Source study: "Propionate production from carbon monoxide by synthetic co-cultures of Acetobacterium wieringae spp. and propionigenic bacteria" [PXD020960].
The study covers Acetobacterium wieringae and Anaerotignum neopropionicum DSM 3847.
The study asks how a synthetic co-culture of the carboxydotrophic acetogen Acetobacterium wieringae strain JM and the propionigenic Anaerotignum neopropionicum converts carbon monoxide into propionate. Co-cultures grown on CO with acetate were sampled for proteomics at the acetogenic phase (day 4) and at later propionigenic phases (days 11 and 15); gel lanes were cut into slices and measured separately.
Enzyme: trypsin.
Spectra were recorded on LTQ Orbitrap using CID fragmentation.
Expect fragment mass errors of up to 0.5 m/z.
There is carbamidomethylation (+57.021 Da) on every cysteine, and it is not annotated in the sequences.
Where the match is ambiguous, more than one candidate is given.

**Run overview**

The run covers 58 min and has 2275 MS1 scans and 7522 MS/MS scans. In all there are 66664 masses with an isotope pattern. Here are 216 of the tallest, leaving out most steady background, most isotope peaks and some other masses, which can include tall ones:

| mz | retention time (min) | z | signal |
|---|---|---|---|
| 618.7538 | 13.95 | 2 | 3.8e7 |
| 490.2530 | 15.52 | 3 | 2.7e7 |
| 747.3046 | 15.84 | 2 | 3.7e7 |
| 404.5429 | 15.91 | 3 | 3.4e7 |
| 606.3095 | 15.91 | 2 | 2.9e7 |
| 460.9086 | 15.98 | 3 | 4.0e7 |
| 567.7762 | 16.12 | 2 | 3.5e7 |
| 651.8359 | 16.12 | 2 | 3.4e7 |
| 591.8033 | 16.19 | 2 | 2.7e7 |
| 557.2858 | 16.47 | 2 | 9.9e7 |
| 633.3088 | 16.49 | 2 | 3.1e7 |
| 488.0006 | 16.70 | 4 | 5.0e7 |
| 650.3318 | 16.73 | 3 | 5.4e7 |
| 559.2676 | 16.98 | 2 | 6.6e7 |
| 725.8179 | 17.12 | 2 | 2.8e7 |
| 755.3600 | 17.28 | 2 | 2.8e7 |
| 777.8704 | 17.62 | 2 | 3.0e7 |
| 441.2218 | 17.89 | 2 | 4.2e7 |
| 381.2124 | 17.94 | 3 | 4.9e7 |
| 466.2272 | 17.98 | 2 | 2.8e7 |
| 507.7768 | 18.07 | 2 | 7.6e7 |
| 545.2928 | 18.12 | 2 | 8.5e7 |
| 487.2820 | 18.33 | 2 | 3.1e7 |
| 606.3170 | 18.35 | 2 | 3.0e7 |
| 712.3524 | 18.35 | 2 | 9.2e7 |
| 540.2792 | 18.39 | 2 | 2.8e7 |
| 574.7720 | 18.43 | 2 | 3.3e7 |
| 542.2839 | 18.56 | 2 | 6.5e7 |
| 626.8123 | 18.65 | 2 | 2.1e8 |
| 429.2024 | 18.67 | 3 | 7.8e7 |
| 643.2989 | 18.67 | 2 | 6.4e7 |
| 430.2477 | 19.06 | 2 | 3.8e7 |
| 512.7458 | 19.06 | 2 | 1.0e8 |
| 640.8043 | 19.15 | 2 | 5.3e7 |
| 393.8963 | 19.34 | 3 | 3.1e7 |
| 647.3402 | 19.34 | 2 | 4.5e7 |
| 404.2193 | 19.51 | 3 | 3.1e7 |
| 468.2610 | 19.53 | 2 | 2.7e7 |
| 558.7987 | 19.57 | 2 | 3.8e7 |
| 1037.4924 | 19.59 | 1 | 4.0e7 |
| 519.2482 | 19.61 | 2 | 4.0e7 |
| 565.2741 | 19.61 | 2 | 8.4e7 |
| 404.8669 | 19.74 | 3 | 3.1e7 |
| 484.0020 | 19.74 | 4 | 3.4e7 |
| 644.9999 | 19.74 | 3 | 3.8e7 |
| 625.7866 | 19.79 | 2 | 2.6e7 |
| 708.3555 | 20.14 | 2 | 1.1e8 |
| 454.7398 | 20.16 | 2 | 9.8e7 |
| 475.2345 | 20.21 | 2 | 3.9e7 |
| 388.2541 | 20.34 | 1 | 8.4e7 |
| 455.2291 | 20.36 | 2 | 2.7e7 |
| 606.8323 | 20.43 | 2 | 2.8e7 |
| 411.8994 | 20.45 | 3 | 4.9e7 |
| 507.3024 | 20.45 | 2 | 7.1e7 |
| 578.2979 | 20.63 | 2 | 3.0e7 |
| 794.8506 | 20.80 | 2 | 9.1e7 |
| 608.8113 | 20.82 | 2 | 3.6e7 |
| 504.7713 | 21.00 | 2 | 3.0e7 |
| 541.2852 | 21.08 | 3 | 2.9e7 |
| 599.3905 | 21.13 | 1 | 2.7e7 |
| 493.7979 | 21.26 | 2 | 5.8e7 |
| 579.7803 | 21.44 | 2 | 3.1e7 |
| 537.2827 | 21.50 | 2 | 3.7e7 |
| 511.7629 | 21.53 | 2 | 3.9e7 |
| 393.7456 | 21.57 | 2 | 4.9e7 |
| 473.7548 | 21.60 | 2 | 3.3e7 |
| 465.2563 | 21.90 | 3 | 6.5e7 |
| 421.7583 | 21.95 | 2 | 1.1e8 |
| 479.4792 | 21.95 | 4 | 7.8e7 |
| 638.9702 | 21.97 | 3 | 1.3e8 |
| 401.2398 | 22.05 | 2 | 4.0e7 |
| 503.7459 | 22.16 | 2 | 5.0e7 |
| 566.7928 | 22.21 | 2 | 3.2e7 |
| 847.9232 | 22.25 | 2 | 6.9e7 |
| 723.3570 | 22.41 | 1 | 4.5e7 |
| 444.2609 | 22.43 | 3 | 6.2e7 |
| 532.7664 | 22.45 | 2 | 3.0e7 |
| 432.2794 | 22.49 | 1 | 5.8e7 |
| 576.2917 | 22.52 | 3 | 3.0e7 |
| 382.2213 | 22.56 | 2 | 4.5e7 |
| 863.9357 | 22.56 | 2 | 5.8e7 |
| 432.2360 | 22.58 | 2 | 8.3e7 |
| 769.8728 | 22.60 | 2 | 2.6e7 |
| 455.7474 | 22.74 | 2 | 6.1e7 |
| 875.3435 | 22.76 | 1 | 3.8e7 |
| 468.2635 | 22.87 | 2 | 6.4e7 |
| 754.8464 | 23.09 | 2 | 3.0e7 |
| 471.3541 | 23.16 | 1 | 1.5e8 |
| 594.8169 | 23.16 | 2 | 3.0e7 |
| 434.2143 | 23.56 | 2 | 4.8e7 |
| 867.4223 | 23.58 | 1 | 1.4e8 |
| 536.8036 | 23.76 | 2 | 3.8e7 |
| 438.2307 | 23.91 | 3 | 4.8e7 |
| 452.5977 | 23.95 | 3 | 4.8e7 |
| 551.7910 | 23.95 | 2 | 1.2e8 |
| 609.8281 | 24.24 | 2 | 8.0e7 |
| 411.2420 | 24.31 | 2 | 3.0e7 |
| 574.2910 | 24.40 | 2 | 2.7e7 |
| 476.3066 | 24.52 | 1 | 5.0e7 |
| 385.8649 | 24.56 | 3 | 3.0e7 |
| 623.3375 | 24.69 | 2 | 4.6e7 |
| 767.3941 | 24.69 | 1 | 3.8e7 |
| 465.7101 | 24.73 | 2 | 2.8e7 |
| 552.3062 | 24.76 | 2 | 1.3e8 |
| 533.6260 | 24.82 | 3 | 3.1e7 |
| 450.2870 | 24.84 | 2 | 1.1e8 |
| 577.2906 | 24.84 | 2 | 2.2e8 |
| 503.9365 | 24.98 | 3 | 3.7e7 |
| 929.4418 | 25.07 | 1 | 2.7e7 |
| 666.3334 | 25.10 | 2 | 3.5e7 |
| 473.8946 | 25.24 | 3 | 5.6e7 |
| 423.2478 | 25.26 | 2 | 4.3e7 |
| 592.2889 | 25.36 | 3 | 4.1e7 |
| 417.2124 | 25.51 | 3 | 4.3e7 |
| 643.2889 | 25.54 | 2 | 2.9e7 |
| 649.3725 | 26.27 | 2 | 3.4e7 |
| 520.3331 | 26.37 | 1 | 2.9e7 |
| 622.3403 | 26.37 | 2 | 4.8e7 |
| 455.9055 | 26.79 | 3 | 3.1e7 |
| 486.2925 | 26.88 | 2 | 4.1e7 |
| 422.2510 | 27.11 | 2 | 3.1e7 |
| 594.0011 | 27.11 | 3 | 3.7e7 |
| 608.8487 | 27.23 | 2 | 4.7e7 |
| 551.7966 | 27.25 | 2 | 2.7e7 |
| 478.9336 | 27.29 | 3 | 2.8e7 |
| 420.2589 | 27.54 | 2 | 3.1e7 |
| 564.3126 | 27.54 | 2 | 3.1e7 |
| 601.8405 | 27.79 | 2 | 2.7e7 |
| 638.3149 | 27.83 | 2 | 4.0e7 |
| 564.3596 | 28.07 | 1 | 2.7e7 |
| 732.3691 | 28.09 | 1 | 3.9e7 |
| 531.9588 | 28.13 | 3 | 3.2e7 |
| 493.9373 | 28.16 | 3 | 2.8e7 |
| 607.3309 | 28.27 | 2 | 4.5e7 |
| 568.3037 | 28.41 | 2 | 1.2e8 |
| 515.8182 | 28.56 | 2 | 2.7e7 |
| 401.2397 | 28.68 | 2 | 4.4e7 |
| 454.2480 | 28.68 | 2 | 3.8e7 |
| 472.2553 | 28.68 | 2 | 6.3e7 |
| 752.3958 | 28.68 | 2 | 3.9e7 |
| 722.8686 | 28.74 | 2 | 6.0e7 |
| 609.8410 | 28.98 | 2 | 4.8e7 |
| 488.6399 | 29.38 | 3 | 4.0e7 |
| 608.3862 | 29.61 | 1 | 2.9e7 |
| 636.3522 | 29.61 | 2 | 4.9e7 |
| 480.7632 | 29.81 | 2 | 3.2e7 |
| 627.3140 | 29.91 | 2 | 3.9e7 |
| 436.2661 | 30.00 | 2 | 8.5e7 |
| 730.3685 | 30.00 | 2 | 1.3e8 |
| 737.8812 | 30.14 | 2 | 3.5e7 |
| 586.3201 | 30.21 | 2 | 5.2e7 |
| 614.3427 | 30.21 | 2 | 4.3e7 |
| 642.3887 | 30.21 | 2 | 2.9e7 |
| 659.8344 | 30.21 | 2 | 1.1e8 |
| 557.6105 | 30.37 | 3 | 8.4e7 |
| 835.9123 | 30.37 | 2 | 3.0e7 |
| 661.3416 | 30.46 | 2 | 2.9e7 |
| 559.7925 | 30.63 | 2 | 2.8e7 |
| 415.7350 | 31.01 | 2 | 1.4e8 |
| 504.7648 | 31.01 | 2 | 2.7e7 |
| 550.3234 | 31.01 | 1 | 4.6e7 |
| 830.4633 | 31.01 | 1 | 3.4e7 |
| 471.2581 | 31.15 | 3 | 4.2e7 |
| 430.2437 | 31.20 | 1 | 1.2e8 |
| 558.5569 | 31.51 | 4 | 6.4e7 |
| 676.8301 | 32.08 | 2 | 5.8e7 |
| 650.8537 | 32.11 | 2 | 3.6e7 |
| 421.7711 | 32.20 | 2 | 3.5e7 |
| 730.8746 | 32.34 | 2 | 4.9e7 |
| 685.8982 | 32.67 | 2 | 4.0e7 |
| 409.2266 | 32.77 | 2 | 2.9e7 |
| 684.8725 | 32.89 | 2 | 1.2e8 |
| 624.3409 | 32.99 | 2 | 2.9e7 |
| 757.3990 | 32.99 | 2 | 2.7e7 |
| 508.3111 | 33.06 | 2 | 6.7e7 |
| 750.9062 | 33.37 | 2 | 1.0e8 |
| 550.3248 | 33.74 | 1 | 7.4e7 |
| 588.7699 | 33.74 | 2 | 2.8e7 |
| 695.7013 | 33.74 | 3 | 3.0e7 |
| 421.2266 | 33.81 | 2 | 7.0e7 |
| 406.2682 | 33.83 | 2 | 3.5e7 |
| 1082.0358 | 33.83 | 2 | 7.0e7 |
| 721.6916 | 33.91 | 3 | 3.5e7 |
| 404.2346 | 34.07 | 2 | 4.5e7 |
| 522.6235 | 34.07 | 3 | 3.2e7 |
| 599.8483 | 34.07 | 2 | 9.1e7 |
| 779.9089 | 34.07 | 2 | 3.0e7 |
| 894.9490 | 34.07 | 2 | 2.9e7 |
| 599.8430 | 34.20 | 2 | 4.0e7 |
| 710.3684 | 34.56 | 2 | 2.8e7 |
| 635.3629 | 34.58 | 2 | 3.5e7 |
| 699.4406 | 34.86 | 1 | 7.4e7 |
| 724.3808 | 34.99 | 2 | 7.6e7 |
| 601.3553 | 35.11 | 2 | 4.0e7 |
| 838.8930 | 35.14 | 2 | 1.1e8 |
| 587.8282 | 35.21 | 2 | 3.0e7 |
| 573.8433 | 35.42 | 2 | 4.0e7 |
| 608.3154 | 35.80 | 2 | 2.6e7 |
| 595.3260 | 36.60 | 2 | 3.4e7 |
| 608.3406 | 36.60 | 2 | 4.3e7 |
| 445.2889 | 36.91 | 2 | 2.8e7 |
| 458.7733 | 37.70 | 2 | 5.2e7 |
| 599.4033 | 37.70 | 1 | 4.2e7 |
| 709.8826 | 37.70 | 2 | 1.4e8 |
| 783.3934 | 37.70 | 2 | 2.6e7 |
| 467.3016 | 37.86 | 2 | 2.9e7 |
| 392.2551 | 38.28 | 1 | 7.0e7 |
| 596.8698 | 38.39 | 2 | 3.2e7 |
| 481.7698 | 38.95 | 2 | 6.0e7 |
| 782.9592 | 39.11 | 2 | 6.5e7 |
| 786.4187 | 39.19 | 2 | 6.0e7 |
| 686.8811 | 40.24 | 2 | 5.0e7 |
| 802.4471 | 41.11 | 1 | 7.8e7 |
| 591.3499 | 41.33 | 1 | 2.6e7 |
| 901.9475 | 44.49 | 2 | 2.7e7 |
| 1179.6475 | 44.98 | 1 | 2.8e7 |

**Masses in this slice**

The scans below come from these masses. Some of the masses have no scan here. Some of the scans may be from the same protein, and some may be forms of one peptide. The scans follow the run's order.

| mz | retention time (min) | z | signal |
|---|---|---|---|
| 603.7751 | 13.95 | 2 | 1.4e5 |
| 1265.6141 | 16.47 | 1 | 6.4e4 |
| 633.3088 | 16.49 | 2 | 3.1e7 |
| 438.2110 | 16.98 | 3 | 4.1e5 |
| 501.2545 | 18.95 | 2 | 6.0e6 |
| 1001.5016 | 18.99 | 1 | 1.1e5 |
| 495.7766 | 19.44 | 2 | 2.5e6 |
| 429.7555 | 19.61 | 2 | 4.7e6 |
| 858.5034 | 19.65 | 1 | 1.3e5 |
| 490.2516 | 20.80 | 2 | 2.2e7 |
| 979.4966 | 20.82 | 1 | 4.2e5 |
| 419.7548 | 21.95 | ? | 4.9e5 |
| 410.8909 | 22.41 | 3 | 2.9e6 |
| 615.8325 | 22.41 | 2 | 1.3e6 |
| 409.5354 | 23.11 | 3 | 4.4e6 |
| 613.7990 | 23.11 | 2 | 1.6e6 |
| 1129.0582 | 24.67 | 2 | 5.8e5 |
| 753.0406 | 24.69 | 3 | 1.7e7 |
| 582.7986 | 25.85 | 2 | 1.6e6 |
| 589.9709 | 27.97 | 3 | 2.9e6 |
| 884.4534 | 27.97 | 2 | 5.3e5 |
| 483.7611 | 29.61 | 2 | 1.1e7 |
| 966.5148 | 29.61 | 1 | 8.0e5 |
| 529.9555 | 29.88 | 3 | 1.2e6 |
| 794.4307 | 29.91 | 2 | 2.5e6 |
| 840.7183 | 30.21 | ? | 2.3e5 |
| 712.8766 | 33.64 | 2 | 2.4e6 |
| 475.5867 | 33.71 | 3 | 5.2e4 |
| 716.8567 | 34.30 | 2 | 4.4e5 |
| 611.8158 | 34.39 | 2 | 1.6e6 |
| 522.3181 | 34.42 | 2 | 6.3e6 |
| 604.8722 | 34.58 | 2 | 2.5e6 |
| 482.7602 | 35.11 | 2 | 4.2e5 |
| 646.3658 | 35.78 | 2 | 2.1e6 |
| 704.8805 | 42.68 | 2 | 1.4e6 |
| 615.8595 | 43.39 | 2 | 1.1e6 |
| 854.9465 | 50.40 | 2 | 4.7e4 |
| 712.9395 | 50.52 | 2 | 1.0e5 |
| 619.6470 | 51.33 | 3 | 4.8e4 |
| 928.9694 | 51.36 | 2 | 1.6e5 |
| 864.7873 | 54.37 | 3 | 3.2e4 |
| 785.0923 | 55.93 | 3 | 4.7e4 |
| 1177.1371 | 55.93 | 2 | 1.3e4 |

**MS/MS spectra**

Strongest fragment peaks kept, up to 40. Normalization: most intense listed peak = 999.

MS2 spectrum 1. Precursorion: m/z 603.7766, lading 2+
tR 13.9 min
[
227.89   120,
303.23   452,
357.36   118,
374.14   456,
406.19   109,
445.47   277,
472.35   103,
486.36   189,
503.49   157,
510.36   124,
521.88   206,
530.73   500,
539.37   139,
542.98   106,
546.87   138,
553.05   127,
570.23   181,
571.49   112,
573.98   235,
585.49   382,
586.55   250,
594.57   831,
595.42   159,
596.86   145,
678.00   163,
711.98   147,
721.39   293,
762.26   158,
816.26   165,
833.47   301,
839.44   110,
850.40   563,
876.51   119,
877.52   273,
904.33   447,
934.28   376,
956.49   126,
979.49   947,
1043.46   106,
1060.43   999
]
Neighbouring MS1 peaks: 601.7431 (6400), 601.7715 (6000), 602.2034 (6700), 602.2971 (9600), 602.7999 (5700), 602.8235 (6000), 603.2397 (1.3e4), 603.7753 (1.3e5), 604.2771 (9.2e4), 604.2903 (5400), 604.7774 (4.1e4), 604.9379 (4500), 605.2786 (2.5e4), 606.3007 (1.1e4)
Best match: NLEEM(ox)EAARQ
Reliability: 99%
Source protein: Flavodoxin family protein (FXB42_10295, A0A5D0WK63, Acetobacterium wieringae)
Explained peaks: y2 +RQ 303.23, y3 +A 374.14, y4 +A 445.47, y6 +M(ox)E 721.39, y7 +E 850.40, y8 +E 979.49, y9++ +L 546.87, b3 +NLE 357.36, b4 +E 486.36, b6 +M(ox)E 762.26, b7 +A 833.47, b8 +A 904.33, b9 +R 1060.43, b9++ 530.73, b7-NH3 816.26, b9-NH3 1043.46, prec-H2O++ 594.57

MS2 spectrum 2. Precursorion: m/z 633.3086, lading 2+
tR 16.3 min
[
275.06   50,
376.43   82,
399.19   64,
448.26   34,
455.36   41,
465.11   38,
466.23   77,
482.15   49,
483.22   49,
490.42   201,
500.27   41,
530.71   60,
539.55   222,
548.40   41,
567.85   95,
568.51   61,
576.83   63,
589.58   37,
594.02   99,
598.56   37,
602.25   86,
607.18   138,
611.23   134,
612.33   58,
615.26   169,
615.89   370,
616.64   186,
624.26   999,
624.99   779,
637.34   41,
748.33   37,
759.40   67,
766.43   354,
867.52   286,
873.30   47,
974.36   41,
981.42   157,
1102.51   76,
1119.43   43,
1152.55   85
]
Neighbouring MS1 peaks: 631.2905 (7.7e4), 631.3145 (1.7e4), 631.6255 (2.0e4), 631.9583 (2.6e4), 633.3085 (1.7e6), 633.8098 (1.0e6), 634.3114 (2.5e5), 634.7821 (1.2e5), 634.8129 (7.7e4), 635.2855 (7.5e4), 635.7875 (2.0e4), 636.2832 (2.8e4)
Best match: IGNNTEFNTQK
Reliability: 99%
Source protein: Flagellin (FXB42_08730, A0A5D0WNR5, Acetobacterium wieringae)
Explained peaks: y2 +QK 275.06, y3 +T 376.43, y4 +N 490.42, y5 +F 637.34, y6 +E 766.43, y7 +T 867.52, y8 +N 981.42, y9++ +N 548.40, y10 +G 1152.55, y10++ 576.83, b4 399.19, b5 +T 500.27, b10 1119.43, y9-H2O++ 539.55, y10-H2O++ 567.85, b5-NH3 483.22, b6-H2O 611.23, b7-NH3 759.40, b8-NH3 873.30, b9-NH3 974.36, b10-NH3 1102.51, prec-H2O++ 624.26

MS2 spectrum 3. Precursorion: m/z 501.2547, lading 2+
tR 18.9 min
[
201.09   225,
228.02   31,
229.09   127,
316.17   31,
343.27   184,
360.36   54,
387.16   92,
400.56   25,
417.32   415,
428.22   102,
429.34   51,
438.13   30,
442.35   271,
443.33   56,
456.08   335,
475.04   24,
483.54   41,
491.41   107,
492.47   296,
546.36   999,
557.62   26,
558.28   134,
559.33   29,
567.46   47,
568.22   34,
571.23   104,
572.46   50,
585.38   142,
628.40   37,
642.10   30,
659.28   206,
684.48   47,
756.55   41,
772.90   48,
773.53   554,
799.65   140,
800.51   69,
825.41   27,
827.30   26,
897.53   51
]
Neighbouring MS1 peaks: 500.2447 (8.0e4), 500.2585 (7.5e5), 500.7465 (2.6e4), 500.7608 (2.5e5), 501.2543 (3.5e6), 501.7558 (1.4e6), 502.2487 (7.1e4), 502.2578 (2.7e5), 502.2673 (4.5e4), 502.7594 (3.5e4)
Best match: DINIEGGQR
Reliability: 99%
Source protein: (R)-stereoselective amidase (ramA, A0A136WHT9, Anaerotignum neopropionicum)
Explained peaks: y3 +GQR 360.36, y4 +G 417.32, y5 +E 546.36, y6 +I 659.28, y7 +N 773.53, y7++ 387.16, b2 +DI 229.09, b3 +N 343.27, b4 +I 456.08, b5 +E 585.38, b8 +GGQ 827.30, y7-NH3 756.55, b5-H2O 567.46, a2 201.09, prec-H2O++ 492.47

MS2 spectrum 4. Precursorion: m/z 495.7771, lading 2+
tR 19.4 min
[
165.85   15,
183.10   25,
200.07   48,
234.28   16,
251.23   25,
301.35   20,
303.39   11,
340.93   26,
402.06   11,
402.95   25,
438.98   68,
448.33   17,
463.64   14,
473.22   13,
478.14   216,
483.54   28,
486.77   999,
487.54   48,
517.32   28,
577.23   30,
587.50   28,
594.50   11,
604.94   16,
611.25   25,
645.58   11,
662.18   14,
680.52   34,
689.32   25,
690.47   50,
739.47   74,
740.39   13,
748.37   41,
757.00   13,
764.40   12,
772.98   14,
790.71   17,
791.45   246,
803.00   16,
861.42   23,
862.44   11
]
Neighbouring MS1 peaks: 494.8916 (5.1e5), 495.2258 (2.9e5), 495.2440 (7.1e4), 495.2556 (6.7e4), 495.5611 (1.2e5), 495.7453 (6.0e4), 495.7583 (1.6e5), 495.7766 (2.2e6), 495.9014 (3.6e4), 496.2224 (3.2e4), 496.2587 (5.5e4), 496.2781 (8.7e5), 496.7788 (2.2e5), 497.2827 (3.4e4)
Best match: AQTLETLSK
Reliability: 85%
Source protein: Delta-aminolevulinic acid dehydratase (hemB, A0A1F2PMU3, Acetobacterium wieringae)
Explained peaks: y5 577.23, y6 +L 690.47, y7 +T 791.45, b2 +AQ 200.07, b2-NH3 183.10, b7-H2O 739.47, prec-H2O++ 486.77

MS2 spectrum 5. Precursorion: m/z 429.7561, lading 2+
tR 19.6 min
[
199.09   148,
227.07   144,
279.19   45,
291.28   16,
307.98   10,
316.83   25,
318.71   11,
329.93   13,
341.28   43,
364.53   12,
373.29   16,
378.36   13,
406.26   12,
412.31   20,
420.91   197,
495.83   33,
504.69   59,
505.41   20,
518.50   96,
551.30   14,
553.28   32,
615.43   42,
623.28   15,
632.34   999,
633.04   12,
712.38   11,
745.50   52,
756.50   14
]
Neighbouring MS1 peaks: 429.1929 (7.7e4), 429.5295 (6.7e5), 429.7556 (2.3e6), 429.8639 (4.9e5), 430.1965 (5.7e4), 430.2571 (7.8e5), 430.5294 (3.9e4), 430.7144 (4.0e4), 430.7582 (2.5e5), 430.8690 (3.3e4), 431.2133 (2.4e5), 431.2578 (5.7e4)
Best match: LLNGGLGSK
Reliability: 90%
Source protein: Flagellin (FXB42_08730, A0A5D0WNR5, Acetobacterium wieringae)
Explained peaks: y6 518.50, y7 +N 632.34, y7++ 316.83, y8 +L 745.50, b2 +LL 227.07, b3 +N 341.28, y7-NH3 615.43, a2 199.09, prec-H2O++ 420.91

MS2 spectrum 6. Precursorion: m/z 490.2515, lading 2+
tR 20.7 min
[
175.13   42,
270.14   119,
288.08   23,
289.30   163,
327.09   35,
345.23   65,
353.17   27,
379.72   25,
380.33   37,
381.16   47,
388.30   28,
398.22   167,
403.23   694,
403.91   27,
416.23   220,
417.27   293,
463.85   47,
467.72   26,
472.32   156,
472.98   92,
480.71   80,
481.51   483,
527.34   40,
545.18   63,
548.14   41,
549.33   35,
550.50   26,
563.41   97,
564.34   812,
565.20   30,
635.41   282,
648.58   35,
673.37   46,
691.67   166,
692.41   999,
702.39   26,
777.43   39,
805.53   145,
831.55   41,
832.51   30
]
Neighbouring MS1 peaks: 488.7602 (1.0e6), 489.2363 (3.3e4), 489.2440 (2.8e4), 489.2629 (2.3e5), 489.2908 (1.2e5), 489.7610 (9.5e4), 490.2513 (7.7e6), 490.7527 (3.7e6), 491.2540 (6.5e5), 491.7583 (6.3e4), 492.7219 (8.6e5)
Best match: SSLGAFQNR
Reliability: 99%
Source protein: Flagellin (FXB42_08730, A0A5D0WNR5, Acetobacterium wieringae)
Explained peaks: y2 +NR 289.30, y3 +Q 417.27, y4 +F 564.34, y5 +A 635.41, y6 +G 692.41, y7 +L 805.53, y7++ 403.23, b3 +SSL 288.08, b4 +G 345.23, b5 +A 416.23, b6 +F 563.41, b3-H2O 270.14, b5-H2O 398.22, b7-H2O 673.37, a5 388.30, a8 777.43, prec-H2O++ 481.51, y4 iso1 565.20

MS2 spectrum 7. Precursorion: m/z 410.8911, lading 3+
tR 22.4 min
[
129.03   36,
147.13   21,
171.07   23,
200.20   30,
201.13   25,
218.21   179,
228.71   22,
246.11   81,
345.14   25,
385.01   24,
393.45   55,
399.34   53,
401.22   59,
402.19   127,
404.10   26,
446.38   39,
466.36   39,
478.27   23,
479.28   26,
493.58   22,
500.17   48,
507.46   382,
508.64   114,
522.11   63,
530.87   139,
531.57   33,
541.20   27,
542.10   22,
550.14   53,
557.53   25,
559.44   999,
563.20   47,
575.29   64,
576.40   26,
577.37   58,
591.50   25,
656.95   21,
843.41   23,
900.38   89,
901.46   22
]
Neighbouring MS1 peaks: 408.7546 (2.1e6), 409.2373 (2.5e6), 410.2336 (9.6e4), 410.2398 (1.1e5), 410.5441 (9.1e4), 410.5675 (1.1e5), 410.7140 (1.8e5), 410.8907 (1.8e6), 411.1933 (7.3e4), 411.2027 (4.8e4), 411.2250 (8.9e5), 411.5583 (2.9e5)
Best match: IGELELDKDAK
Reliability: 99%
Source protein: Stage 0 sporulation protein A homolog (yycF_2, A0A136WEW7, Anaerotignum neopropionicum)
Explained peaks: y1 +K 147.13, y2 +A 218.21, y6++ 345.14, y8++ +LE 466.36, y9++ +E 530.87, y10++ +G 559.44, b2 +IG 171.07, b9++ 507.46, y2-H2O 200.20

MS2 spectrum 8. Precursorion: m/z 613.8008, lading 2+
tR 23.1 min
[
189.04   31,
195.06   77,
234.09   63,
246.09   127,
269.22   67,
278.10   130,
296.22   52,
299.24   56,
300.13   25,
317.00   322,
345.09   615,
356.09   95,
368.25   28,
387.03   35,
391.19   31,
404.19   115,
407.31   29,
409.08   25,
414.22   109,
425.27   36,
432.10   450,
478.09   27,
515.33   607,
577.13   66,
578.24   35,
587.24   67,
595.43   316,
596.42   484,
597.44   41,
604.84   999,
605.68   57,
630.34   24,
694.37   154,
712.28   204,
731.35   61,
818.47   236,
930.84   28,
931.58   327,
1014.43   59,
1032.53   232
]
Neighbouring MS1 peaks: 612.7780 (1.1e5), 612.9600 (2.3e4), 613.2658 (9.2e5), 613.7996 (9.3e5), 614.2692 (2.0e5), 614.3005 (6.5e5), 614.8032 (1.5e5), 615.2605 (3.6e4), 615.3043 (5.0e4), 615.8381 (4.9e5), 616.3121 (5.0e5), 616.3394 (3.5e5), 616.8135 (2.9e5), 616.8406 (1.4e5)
Best match: GHTISTDPWGR
Reliability: 99%
Source protein: (R)-stereoselective amidase (ramA, A0A136WHT9, Anaerotignum neopropionicum)
Explained peaks: y4 515.33, y5 +D 630.34, y6 +T 731.35, y7 +S 818.47, y8 +I 931.58, y9 +T 1032.53, b2 +GH 195.06, b3 +T 296.22, b7 712.28, y9-H2O 1014.43, b3-H2O 278.10, b4-H2O 391.19, b7-H2O 694.37, prec-H2O++ 604.84

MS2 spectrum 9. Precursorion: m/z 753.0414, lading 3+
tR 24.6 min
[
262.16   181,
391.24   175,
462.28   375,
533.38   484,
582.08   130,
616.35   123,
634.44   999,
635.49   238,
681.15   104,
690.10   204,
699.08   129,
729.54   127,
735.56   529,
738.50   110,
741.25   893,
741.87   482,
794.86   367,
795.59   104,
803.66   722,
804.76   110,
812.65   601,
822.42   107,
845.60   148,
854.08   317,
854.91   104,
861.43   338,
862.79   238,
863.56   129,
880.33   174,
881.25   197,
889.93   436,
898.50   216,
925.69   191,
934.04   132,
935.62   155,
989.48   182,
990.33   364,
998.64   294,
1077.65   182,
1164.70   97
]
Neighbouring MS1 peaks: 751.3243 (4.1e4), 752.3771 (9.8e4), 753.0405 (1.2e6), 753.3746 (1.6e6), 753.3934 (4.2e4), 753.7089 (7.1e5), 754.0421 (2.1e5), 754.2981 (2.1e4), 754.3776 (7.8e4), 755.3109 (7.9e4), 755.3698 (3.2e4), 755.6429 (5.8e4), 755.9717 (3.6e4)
Best match: LEHTINNLGTSSENLTAAESR
Reliability: 99%
Source protein: Flagellin (FXB42_08730, A0A5D0WNR5, Acetobacterium wieringae)
Explained peaks: y2 +SR 262.16, y3 +E 391.24, y4 +A 462.28, y5 +A 533.38, y8 +NLT 861.43, y9 +E 990.33, y10 +S 1077.65, y11 +S 1164.70, b7 822.42, b8 +L 935.62, b13++ 699.08, b15++ +NL 812.65, b16++ +T 862.79, b17++ +A 898.50, b18++ +A 934.04, b19++ +E 998.64, y6-H2O 616.35, y7-H2O 729.54, b11-H2O++ 582.08, b13-H2O++ 690.10, b15-H2O++ 803.66, b16-H2O++ 854.08, b19-H2O++ 989.48, y6 or b12++ 634.44

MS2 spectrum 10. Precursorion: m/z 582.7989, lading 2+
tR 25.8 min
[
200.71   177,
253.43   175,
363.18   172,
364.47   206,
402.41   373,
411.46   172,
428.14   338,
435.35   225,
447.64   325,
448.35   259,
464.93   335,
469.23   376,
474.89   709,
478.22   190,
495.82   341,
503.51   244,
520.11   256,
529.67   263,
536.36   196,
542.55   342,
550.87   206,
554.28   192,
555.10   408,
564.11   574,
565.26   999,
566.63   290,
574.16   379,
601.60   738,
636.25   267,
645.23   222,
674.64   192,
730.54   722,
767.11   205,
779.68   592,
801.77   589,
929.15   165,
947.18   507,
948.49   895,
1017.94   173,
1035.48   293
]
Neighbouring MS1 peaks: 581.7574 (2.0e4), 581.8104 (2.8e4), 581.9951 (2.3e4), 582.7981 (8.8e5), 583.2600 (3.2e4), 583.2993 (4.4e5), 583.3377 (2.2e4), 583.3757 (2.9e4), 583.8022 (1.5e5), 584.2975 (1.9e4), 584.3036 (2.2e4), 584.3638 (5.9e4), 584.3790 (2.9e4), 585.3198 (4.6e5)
Best match: SEFAEAQALAK
Reliability: 99%
Source protein: ATP-dependent sacrificial sulfur transferase LarE (larE, A0ABY6HDM3, Acetobacterium wieringae)
Explained peaks: y4 402.41, y6 +AQ 601.60, y7 +E 730.54, y8 +A 801.77, y9 +F 948.49, y9++ 474.89, b3 +SEF 364.47, b4 +A 435.35, b5 +E 564.11, a5 536.36, prec-H2O++ 574.16

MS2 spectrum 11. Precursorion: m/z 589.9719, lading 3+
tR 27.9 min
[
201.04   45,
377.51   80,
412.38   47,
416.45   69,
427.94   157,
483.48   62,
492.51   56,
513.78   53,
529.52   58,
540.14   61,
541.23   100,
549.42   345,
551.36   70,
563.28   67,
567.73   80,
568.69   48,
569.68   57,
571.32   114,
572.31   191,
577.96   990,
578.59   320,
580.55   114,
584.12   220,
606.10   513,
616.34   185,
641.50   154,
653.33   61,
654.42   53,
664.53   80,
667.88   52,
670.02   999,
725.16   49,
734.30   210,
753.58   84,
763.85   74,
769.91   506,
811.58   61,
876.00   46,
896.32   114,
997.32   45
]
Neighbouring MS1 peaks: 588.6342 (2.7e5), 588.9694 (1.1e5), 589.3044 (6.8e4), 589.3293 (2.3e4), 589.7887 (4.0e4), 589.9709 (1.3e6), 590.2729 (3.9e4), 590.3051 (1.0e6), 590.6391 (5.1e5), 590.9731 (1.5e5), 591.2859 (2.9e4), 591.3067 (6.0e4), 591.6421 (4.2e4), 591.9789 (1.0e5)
Best match: QTAEGALNETHSILQR
Reliability: 99%
Source protein: Flagellin (FXB42_08730, A0A5D0WNR5, Acetobacterium wieringae)
Explained peaks: y3 +LQR 416.45, y4 +I 529.52, y5 +S 616.34, y6 +H 753.58, y6++ 377.51, y7++ +T 427.94, y8++ +E 492.51, y9++ +N 549.42, y10++ +L 606.10, y11++ +A 641.50, y12++ +G 670.02, y13++ +E 734.30, y14++ +A 769.91, y14+++ 513.78, y8-H2O++ 483.48, y15-H2O++ 811.58, b4-H2O 412.38, b7-H2O 653.33, b11-H2O++ 567.73, b6-NH3 or y9-NH3++ 541.23, prec-H2O+++ 584.12

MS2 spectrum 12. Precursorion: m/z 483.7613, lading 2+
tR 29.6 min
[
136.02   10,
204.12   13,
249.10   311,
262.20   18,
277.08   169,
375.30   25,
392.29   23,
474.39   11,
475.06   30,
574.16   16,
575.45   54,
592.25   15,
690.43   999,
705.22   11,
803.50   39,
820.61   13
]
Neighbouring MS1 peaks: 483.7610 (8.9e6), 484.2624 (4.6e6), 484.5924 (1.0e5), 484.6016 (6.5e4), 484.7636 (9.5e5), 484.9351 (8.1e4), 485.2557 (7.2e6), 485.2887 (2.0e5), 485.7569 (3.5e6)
Best match: YIDSILDK
Reliability: 99%
Source protein: V-type sodium ATPase subunit C (ntpC, A0A136WD11, Anaerotignum neopropionicum)
Explained peaks: y2 +DK 262.20, y3 +L 375.30, y5 +SI 575.45, y6 +D 690.43, y7 +I 803.50, b2 +YI 277.08, b3 +D 392.29, a2 249.10, prec-H2O++ 475.06

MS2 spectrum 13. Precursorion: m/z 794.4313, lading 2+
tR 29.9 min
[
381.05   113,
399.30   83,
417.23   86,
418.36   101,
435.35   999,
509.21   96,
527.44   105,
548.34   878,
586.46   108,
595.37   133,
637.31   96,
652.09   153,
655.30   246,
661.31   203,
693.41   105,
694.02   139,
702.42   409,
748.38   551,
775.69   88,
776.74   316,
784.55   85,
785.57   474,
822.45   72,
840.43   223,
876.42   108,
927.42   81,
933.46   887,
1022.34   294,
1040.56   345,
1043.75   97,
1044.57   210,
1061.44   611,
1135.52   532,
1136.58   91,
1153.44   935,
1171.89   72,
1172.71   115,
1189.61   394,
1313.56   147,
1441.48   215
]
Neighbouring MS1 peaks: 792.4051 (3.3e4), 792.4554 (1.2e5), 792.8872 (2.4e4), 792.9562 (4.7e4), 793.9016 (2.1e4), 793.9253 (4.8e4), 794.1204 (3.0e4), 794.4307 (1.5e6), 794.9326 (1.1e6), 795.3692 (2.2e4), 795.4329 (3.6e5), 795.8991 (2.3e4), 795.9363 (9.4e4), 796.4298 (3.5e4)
Best match: ALTLQQGQSIICQK
Reliability: 99%
Source protein: TIGR00266 family protein (LNN31_01780, A0ABY6HFK3, Acetobacterium wieringae)
Explained peaks: y3 +CQK 435.35, y4 +I 548.34, y5 +I 661.31, y6 +S 748.38, y7 +Q 876.42, y8 +G 933.46, y9 +Q 1061.44, y10 +Q 1189.61, y10++ 595.37, y11++ +L 652.09, y12++ +T 702.42, b4 399.30, b5 +Q 527.44, b6 +Q 655.30, b8 +GQ 840.43, b9 +S 927.42, b10 +I 1040.56, b11 +I 1153.44, b12 +C 1313.56, b13 +Q 1441.48, y3-H2O 417.23, y9-NH3 1044.57, y10-H2O++ 586.46, y12-H2O++ 693.41, b4-H2O 381.05, b5-H2O 509.21, b6-H2O 637.31, b8-H2O 822.45, b11-H2O 1135.52, prec-H2O++ 785.57

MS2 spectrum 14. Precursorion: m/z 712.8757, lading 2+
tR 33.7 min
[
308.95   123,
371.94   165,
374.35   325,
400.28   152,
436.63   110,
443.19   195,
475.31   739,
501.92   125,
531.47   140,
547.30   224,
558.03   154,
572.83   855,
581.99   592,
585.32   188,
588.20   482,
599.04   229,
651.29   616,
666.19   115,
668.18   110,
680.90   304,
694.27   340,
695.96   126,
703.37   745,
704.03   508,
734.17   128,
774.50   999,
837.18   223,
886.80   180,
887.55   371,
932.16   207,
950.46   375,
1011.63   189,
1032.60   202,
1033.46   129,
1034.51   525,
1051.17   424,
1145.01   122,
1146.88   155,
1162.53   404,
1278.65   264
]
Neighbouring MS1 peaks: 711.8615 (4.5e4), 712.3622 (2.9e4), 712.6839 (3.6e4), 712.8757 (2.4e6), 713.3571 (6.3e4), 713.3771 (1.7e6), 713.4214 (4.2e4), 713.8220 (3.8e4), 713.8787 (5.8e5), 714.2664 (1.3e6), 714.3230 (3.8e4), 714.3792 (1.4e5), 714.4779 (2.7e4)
Best match: YVQM(ox)LADITNLK
Reliability: 99%
Source protein: V-type sodium ATPase subunit C (ntpC, A0A136WD11, Anaerotignum neopropionicum)
Explained peaks: y3 +NLK 374.35, y4 +T 475.31, y5 +I 588.20, y6 +D 703.37, y7 +A 774.50, y8 +L 887.55, y9 +M(ox) 1034.51, y10 +Q 1162.53, y10++ 581.99, b5 651.29, b7 +AD 837.18, b8 +I 950.46, b11 +TNL 1278.65, prec-H2O++ 704.03

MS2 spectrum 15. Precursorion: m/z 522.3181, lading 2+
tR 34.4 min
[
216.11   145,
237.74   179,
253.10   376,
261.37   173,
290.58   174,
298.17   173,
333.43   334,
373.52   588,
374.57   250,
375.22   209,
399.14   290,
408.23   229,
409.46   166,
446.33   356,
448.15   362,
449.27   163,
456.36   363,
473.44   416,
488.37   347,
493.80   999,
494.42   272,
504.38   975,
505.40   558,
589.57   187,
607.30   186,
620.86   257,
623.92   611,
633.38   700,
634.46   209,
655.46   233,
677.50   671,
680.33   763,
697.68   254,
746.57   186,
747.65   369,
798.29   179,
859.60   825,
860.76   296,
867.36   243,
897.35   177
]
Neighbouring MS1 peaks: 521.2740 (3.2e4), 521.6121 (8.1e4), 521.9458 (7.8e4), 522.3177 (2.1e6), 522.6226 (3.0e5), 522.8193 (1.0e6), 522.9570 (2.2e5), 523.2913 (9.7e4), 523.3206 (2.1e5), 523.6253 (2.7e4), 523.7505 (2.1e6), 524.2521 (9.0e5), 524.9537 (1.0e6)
Best match: LALIQMQVK
Reliability: 99%
Source protein: (R)-stereoselective amidase (ramA, A0A136WHT9, Anaerotignum neopropionicum)
Explained peaks: y4 505.40, y4++ 253.10, y5 +Q 633.38, y6 +I 746.57, y7 +L 859.60, b3 +LAL 298.17, y5 iso1 634.46, y7 iso1 860.76

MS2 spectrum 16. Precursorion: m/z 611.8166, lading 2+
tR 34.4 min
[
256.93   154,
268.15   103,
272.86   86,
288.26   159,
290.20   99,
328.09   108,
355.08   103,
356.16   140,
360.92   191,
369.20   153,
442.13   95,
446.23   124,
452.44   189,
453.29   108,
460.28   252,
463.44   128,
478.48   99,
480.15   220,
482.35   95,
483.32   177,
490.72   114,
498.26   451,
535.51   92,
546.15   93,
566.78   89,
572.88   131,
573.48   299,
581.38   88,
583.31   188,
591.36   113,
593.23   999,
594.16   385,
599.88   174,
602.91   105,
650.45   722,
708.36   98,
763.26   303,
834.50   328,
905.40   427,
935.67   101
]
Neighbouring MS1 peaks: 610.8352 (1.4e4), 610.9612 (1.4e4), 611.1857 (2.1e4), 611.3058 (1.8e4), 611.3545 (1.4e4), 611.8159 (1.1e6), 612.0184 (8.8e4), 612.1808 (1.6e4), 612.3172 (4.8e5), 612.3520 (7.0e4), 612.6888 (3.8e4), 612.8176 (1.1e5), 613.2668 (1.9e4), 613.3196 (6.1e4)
Best match: FAVAAICSDLR
Reliability: 99%
Source protein: Beta-ketoacyl-[acyl-carrier-protein] synthase III (fabH, A0A1F2PF83, Acetobacterium wieringae)
Explained peaks: y2 +LR 288.26, y5 +CSD 650.45, y6 +I 763.26, y7 +A 834.50, y8 +A 905.40, b5 460.28, b6 +I 573.48, b9 +CSD 935.67, a3 290.20, prec-H2O++ 602.91

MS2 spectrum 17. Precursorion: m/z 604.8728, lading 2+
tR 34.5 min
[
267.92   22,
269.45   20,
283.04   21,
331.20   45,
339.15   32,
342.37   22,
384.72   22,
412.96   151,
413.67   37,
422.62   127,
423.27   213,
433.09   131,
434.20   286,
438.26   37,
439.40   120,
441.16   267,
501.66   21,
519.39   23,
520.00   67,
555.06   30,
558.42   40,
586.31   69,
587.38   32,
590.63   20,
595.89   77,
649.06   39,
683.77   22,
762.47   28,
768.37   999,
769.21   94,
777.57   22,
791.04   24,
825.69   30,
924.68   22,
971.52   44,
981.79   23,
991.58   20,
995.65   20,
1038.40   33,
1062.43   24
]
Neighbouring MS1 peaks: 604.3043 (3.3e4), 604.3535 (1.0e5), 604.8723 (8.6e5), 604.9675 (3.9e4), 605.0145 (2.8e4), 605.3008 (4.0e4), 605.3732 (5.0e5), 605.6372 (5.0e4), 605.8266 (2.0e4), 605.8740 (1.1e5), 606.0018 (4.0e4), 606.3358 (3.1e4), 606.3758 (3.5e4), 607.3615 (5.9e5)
Best match: GLGGGVPIGGIIAK
Reliability: 99%
Source protein: Acetylornithine aminotransferase (argD_2, A0A1F2PIX2, Acetobacterium wieringae)
Explained peaks: y3 +IAK 331.20, y6 +GGI 558.42, y8 +PI 768.37, y8++ 384.72, y9++ +V 434.20, y10 +G 924.68, b6 441.16, b12 991.58, b13 +A 1062.43, b6-H2O 423.27, a6 412.96, prec-H2O++ 595.89, y8 iso1 769.21

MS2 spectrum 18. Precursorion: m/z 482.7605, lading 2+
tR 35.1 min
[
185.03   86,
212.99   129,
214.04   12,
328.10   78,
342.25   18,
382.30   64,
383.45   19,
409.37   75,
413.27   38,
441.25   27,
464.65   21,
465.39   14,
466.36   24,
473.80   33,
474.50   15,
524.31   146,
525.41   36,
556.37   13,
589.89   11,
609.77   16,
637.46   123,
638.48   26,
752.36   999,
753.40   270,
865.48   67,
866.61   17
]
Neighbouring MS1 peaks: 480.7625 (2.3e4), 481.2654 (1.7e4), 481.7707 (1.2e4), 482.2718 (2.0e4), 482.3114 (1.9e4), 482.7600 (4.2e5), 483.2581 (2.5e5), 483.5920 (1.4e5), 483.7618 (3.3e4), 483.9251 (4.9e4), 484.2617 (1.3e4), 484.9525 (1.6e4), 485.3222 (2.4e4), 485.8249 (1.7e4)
Best match: VLDLDFSR
Reliability: 99%
Source protein: ATPase family associated with various cellular activities (AAA) (CLNEO_26830, A0A136WBT8, Anaerotignum neopropionicum)
Explained peaks: y3 +FSR 409.37, y4 +D 524.31, y5 +L 637.46, y6 +D 752.36, y7 +L 865.48, b2 +VL 212.99, b3 +D 328.10, b4 +L 441.25, b5 +D 556.37, a2 185.03, a4 413.27, prec-H2O++ 473.80, y4 iso1 525.41, y5 iso1 638.48, y6 iso1 753.40, y7 iso1 866.61

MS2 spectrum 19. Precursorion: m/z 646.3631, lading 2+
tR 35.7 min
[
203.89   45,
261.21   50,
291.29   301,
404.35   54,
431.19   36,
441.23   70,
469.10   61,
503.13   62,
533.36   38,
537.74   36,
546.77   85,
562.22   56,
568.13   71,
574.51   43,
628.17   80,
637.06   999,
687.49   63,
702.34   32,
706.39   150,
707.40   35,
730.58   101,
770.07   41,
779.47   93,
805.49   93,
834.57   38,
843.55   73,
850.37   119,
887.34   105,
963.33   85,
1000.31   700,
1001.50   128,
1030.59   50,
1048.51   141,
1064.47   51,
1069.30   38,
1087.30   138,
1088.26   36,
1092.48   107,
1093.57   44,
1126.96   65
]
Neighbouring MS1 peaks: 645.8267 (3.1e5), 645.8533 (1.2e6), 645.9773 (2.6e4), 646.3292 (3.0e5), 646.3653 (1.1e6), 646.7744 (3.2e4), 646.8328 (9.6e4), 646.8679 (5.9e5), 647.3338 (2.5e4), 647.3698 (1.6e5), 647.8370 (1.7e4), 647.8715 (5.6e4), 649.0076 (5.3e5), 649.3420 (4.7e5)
Best match: SFTIIGTGSALPK
Reliability: 35%
Source protein: Beta-ketoacyl-[acyl-carrier-protein] synthase III (fabH, A0A1F2PF83, Acetobacterium wieringae), if the peptide is right
Explained peaks: y8 730.58, y9 +I 843.55, b5 562.22, b11 1048.51, b4-H2O 431.19, b7-H2O 702.34, b11-H2O 1030.59, prec-H2O++ 637.06

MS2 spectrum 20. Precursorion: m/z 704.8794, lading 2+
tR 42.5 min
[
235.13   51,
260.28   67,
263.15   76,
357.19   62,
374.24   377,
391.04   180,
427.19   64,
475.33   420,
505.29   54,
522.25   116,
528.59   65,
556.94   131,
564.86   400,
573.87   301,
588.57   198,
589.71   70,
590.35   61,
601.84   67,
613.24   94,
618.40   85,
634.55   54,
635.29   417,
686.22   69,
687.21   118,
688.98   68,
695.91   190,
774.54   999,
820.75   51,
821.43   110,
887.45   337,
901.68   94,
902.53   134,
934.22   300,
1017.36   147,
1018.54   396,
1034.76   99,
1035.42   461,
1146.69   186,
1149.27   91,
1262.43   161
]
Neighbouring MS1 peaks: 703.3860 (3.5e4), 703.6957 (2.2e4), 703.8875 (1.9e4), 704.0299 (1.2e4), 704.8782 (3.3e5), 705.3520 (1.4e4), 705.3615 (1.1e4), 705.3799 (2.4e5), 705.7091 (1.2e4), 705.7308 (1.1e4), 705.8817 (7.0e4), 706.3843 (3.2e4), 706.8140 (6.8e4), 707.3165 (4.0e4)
Compared with scan 14, the neutral mass is about 15.99 Da lighter. Shared peaks include scan 14's y3, y4, y5, y7 and y8. Shifted by that mass: that scan's b5 to 635.29, b7 to 821.43, b8 to 934.22, b11 to 1262.43, y9 to 1018.54.
Best match: YVQMLADITNLK
Reliability: 99%
Source protein: V-type sodium ATPase subunit C (ntpC, A0A136WD11, Anaerotignum neopropionicum)
Explained peaks: y2 +LK 260.28, y3 +N 374.24, y4 +T 475.33, y5 +I 588.57, y7 +AD 774.54, y8 +L 887.45, y9 +M 1018.54, y10 +Q 1146.69, y10++ 573.87, b2 +YV 263.15, b3 +Q 391.04, b4 +M 522.25, b5 +L 635.29, b7 +AD 821.43, b8 +I 934.22, b9 +T 1035.42, b11 +NL 1262.43, y3-NH3 357.19, y6-NH3 686.22, y10-H2O++ 564.86, b4-NH3 505.29, b5-NH3 618.40, b9-H2O 1017.36, a2 235.13, prec-H2O++ 695.91, y5 iso1 589.71

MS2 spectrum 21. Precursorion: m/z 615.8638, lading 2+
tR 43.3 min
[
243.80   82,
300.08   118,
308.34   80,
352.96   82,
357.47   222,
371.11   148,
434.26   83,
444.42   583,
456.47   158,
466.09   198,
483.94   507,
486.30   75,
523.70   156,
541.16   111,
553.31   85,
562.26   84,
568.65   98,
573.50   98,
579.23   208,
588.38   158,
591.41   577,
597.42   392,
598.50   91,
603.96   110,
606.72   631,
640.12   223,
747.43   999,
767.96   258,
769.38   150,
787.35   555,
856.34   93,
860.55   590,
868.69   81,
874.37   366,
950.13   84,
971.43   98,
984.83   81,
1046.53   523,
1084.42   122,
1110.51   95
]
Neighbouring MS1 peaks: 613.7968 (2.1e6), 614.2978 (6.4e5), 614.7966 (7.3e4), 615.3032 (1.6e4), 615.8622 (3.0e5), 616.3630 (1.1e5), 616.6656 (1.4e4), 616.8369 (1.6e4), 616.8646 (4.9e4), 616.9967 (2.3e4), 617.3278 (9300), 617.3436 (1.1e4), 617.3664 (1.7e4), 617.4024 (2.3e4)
Best match: ALGELGVFSPLK
Reliability: 90%
Source protein: ATP-dependent sacrificial sulfur transferase LarE (larE, A0ABY6HDM3, Acetobacterium wieringae)
Explained peaks: y4 444.42, y5 +F 591.41, y7 +GV 747.43, y8 +L 860.55, y10 +GE 1046.53, y10++ 523.70, b4 371.11, b5 +L 483.94, b6 +G 541.16, b7 +V 640.12, b8 +F 787.35, b9 +S 874.37, b10 +P 971.43, b11 +L 1084.42, y9-H2O++ 486.30, b4-H2O 352.96, b5-H2O 466.09, b8-H2O 769.38, b9-H2O 856.34, prec-H2O++ 606.72

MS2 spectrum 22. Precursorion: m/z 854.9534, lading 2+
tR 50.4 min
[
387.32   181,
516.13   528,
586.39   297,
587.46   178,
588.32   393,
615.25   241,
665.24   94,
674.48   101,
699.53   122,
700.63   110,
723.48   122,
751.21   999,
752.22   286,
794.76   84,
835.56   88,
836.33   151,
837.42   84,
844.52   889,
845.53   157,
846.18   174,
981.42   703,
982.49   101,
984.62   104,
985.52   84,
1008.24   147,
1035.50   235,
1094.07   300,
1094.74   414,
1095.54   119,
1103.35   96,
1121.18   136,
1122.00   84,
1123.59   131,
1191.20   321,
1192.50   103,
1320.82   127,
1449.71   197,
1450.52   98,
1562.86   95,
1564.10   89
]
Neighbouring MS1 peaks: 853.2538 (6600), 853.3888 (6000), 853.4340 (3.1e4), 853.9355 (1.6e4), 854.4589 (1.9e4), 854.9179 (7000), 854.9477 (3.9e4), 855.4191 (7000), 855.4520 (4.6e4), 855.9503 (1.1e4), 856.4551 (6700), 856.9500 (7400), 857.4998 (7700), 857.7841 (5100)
Best match: (pyro)-QFQEVLHGLGVEEIK
Reliability: 99%
Source protein: Protein GrpE (grpE, A0A136WDM5, Anaerotignum neopropionicum)
Explained peaks: y6 674.48, y8 +GL 844.52, y9 +H 981.42, y10 +L 1094.74, b3 +(pyro)-QFQ 387.32, b4 +E 516.13, b5 +V 615.25, b9 1035.50, b12 +GVE 1320.82, b13 +E 1449.71, b14 +I 1562.86, y11-H2O++ 588.32, prec-H2O++ 846.18, y8 iso1 845.53, y9 iso1 982.49, y10 iso1 1095.54, b13 iso1 1450.52

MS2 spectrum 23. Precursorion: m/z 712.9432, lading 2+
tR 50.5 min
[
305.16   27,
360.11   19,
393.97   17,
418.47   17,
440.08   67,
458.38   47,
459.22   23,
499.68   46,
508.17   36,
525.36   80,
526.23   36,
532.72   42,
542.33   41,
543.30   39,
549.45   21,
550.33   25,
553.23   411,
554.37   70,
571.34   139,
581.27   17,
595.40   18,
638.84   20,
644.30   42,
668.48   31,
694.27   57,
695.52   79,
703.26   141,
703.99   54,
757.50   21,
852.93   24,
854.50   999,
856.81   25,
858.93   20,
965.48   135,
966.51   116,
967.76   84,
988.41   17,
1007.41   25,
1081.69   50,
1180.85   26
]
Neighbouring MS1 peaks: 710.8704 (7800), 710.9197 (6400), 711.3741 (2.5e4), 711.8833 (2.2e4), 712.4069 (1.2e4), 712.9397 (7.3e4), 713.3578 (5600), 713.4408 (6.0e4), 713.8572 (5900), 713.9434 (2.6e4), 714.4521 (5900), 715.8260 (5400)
Best match: ETLNIPIIILSAK
Reliability: 99%
Source protein: Stage 0 sporulation protein A homolog (yycF_2, A0A136WEW7, Anaerotignum neopropionicum)
Explained peaks: y3 +SAK 305.16, y6 +IIL 644.30, y7 +I 757.50, y8 +P 854.50, y9 +I 967.76, y10 +N 1081.69, b4 458.38, b5 +I 571.34, b6 +P 668.48, b4-H2O 440.08, b5-H2O 553.23, prec-H2O++ 703.99

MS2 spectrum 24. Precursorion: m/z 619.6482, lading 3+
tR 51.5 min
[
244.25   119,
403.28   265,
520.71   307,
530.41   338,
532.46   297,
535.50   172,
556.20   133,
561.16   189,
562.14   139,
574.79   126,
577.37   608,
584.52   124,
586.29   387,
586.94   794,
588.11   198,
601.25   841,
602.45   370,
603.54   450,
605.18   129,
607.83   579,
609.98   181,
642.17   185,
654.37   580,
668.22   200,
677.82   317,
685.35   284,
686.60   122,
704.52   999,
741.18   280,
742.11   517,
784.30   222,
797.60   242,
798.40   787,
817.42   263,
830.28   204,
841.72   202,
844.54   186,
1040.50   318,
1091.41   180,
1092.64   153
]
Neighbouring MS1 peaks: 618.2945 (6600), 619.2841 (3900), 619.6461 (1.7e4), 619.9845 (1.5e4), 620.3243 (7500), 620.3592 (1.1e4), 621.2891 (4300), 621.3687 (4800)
Best match: NEIQAEINQLTAEIDR
Reliability: 99%
Source protein: Flagellin (FXB42_08730, A0A5D0WNR5, Acetobacterium wieringae)
Explained peaks: y3 +IDR 403.28, y4 +E 532.46, y5 +A 603.54, y6 +T 704.52, y7 +L 817.42, y9++ +NQ 530.41, y10++ +I 586.94, b2 +NE 244.25, b5 +IQA 556.20, b6 +E 685.35, b7 +I 798.40, b9 +NQ 1040.50, b9++ 520.71, b10++ +L 577.37, b14++ 784.30, b6-NH3 668.22, b12-H2O++ 654.37

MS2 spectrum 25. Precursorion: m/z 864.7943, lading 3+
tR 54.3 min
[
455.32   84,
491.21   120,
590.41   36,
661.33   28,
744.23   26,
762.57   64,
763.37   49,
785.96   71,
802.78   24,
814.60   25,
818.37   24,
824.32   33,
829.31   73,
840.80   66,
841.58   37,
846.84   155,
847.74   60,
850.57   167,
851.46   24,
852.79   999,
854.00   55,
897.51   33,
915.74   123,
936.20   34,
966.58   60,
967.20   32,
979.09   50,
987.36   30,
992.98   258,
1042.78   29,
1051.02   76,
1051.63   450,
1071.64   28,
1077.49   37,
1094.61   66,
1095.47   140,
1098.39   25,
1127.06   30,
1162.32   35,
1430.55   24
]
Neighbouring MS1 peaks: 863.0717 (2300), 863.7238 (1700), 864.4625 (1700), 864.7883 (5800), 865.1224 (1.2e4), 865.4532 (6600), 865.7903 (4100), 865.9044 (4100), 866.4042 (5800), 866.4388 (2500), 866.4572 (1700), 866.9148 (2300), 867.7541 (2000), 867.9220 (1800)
Best match: SLTTQSGANAAITTIDTAITAVSTQR
Reliability: 60%
Source protein: Flagellin (FXB42_08730, A0A5D0WNR5, Acetobacterium wieringae), if the peptide is right
Explained peaks: y4 491.21, y5 +V 590.41, y6 +A 661.33, y7 +T 762.57, b20++ 966.58, b22++ +AV 1051.63, y20-H2O++ 979.09, b18-H2O++ 850.57, b21-H2O++ 992.98, y22++ or b23++ 1095.47

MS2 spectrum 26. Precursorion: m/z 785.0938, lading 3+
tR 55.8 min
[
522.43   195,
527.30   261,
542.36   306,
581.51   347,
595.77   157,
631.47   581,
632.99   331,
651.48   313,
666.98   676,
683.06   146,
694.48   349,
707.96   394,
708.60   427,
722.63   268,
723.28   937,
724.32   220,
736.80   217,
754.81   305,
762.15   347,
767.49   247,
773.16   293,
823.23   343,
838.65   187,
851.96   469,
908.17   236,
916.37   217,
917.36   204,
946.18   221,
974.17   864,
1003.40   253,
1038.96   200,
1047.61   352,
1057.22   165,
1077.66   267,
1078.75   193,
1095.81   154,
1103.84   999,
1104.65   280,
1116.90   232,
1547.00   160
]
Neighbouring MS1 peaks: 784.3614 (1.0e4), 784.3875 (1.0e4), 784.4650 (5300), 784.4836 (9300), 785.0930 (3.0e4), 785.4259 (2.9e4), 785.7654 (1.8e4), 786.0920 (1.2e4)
Best match: IPTNTPITPAALAAIEAGEDFLK
Reliability: 90%
Source protein: ATP-dependent sacrificial sulfur transferase LarE (larE, A0ABY6HDM3, Acetobacterium wieringae)
Explained peaks: y4 522.43, y5 +E 651.48, y6 +G 708.60, b5 527.30, b8 +PIT 838.65, b11 +PAA 1077.66, b12++ +L 595.77, b13++ +A 631.47, b14++ +A 666.98, b15++ +I 723.28, b17++ +EA 823.23, b18++ +G 851.96, b19++ +E 916.37, b20++ +D 974.17, b21++ +F 1047.61, b22++ +L 1103.84, y9-H2O 1003.40, b11 iso1 1078.75

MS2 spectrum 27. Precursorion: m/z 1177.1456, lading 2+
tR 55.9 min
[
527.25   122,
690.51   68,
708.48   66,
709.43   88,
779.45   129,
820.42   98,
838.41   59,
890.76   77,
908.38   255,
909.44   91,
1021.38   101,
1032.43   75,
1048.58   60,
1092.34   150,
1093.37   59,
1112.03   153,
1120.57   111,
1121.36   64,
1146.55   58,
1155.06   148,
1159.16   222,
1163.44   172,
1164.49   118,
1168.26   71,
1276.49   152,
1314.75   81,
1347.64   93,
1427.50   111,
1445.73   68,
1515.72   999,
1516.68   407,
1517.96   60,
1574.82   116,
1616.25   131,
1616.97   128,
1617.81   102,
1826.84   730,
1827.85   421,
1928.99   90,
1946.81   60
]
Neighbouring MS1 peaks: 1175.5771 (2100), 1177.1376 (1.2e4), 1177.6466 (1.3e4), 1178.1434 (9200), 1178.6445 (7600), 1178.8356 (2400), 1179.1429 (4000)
The same neutral mass as scan 26, at another charge and at about the same time. Shared peaks include scan 26's b5, b8 and y6.
Best match: IPTNTPITPAALAAIEAGEDFLK
Reliability: 99%
Source protein: ATP-dependent sacrificial sulfur transferase LarE (larE, A0ABY6HDM3, Acetobacterium wieringae)
Explained peaks: y6 708.48, y7 +A 779.45, y8 +E 908.38, y9 +I 1021.38, y10 +A 1092.34, y11 +A 1163.44, y12 +L 1276.49, y13 +A 1347.64, y15 +PA 1515.72, y16 +T 1616.97, y18 +PI 1826.84, y22++ 1120.57, b5 527.25, b8 +PIT 838.41, b15 1445.73, b16 +E 1574.82, b20 1946.81, y6-H2O 690.51, y11-NH3 1146.55, b8-H2O 820.42, b14-H2O 1314.75, b20-H2O 1928.99, a7 709.43, prec-H2O++ 1168.26, y8 iso1 909.44, y10 iso1 1093.37, y11 iso1 1164.49, y15 iso1 1516.68, y16 iso1 1617.81, y18 iso1 1827.85

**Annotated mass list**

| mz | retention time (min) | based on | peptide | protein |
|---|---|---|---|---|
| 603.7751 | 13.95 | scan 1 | NLEEM(ox)EAARQ | Flavodoxin family protein (A0A5D0WK63) |
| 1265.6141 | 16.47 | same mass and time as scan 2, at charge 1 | IGNNTEFNTQK | Flagellin (A0A5D0WNR5) |
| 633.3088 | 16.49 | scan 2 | IGNNTEFNTQK | Flagellin (A0A5D0WNR5) |
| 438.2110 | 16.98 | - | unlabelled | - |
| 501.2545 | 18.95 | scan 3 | DINIEGGQR | ramA |
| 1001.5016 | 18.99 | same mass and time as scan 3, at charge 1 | DINIEGGQR | ramA |
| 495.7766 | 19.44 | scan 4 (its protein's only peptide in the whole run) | AQTLETLSK | hemB (rests on one peptide) |
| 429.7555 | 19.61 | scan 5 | LLNGGLGSK | Flagellin (A0A5D0WNR5) |
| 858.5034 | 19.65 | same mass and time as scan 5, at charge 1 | LLNGGLGSK | Flagellin (A0A5D0WNR5) |
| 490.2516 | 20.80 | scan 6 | SSLGAFQNR | Flagellin (A0A5D0WNR5) |
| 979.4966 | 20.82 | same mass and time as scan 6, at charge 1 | SSLGAFQNR | Flagellin (A0A5D0WNR5) |
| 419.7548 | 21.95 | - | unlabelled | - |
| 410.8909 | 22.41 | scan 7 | IGELELDKDAK | Stage 0 sporulation protein A homolog (A0A136WEW7) |
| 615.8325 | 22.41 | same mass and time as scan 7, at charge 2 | IGELELDKDAK | Stage 0 sporulation protein A homolog (A0A136WEW7) |
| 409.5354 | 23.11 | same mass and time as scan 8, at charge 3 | GHTISTDPWGR | ramA |
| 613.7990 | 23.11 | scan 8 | GHTISTDPWGR | ramA |
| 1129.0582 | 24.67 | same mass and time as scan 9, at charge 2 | LEHTINNLGTSSENLTAAESR | Flagellin (A0A5D0WNR5) |
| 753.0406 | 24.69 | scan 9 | LEHTINNLGTSSENLTAAESR | Flagellin (A0A5D0WNR5) |
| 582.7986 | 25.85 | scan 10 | SEFAEAQALAK | larE |
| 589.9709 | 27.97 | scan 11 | QTAEGALNETHSILQR | Flagellin (A0A5D0WNR5) |
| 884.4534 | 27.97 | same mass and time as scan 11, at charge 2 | QTAEGALNETHSILQR | Flagellin (A0A5D0WNR5) |
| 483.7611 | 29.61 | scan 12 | YIDSILDK | ntpC |
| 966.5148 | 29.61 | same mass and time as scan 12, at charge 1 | YIDSILDK | ntpC |
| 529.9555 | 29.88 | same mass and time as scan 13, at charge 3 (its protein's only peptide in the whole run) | ALTLQQGQSIICQK | TIGR00266 family protein (A0ABY6HFK3) (rests on one peptide) |
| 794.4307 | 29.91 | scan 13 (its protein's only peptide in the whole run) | ALTLQQGQSIICQK | TIGR00266 family protein (A0ABY6HFK3) (rests on one peptide) |
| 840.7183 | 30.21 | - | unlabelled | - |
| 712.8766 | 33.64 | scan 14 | YVQM(ox)LADITNLK | ntpC |
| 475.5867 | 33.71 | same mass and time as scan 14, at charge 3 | YVQM(ox)LADITNLK | ntpC |
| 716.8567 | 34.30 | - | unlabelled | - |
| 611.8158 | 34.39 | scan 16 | FAVAAICSDLR | fabH |
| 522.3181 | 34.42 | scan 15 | LALIQMQVK | ramA |
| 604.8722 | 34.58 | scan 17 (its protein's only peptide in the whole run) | GLGGGVPIGGIIAK | Acetylornithine aminotransferase (A0A1F2PIX2) (rests on one peptide) |
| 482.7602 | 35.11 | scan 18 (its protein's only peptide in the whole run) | VLDLDFSR | ATPase family associated with various cellular activities (AAA) (A0A136WBT8) (rests on one peptide) |
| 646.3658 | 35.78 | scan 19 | SFTIIGTGSALPK (only a guess) | fabH, if the peptide is right |
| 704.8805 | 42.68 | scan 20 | YVQMLADITNLK | ntpC |
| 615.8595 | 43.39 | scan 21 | ALGELGVFSPLK | larE |
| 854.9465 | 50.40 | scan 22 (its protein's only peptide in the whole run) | (pyro)-QFQEVLHGLGVEEIK | grpE (rests on one peptide) |
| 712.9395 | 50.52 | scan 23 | ETLNIPIIILSAK | Stage 0 sporulation protein A homolog (A0A136WEW7) |
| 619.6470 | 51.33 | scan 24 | NEIQAEINQLTAEIDR | Flagellin (A0A5D0WNR5) |
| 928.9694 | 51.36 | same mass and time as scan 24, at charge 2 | NEIQAEINQLTAEIDR | Flagellin (A0A5D0WNR5) |
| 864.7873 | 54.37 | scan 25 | SLTTQSGANAAITTIDTAITAVSTQR (uncertain) | Flagellin (A0A5D0WNR5), if the peptide is right |
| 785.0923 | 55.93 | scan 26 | IPTNTPITPAALAAIEAGEDFLK | larE |
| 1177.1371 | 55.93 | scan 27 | IPTNTPITPAALAAIEAGEDFLK | larE |

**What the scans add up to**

- Scans 2, 5, 6, 9, 11 and 24: 6 peptides of Flagellin (FXB42_08730, A0A5D0WNR5, Acetobacterium wieringae). These scans cover residues 74-89, 108-143 and 288-317 of its 359 residues. Scan 25 may belong here too.
- Scans 3, 8 and 15: 3 peptides of (R)-stereoselective amidase (ramA, A0A136WHT9, Anaerotignum neopropionicum). These scans cover residues 3-11, 114-122 and 217-227 of its 274 residues.
- Scans 7 and 23: 2 peptides of Stage 0 sporulation protein A homolog (yycF_2, A0A136WEW7, Anaerotignum neopropionicum). These scans cover residues 71-83 and 136-146 of its 231 residues.
- Scans 10, 21, 26 and 27: 3 peptides of ATP-dependent sacrificial sulfur transferase LarE (larE, A0ABY6HDM3, Acetobacterium wieringae). These scans cover residues 66-76, 144-155 and 188-210 of its 271 residues.
- Scans 12, 14 and 20: 2 peptides of V-type sodium ATPase subunit C (ntpC, A0A136WD11, Anaerotignum neopropionicum). These scans cover residues 159-166 and 187-198 of its 325 residues.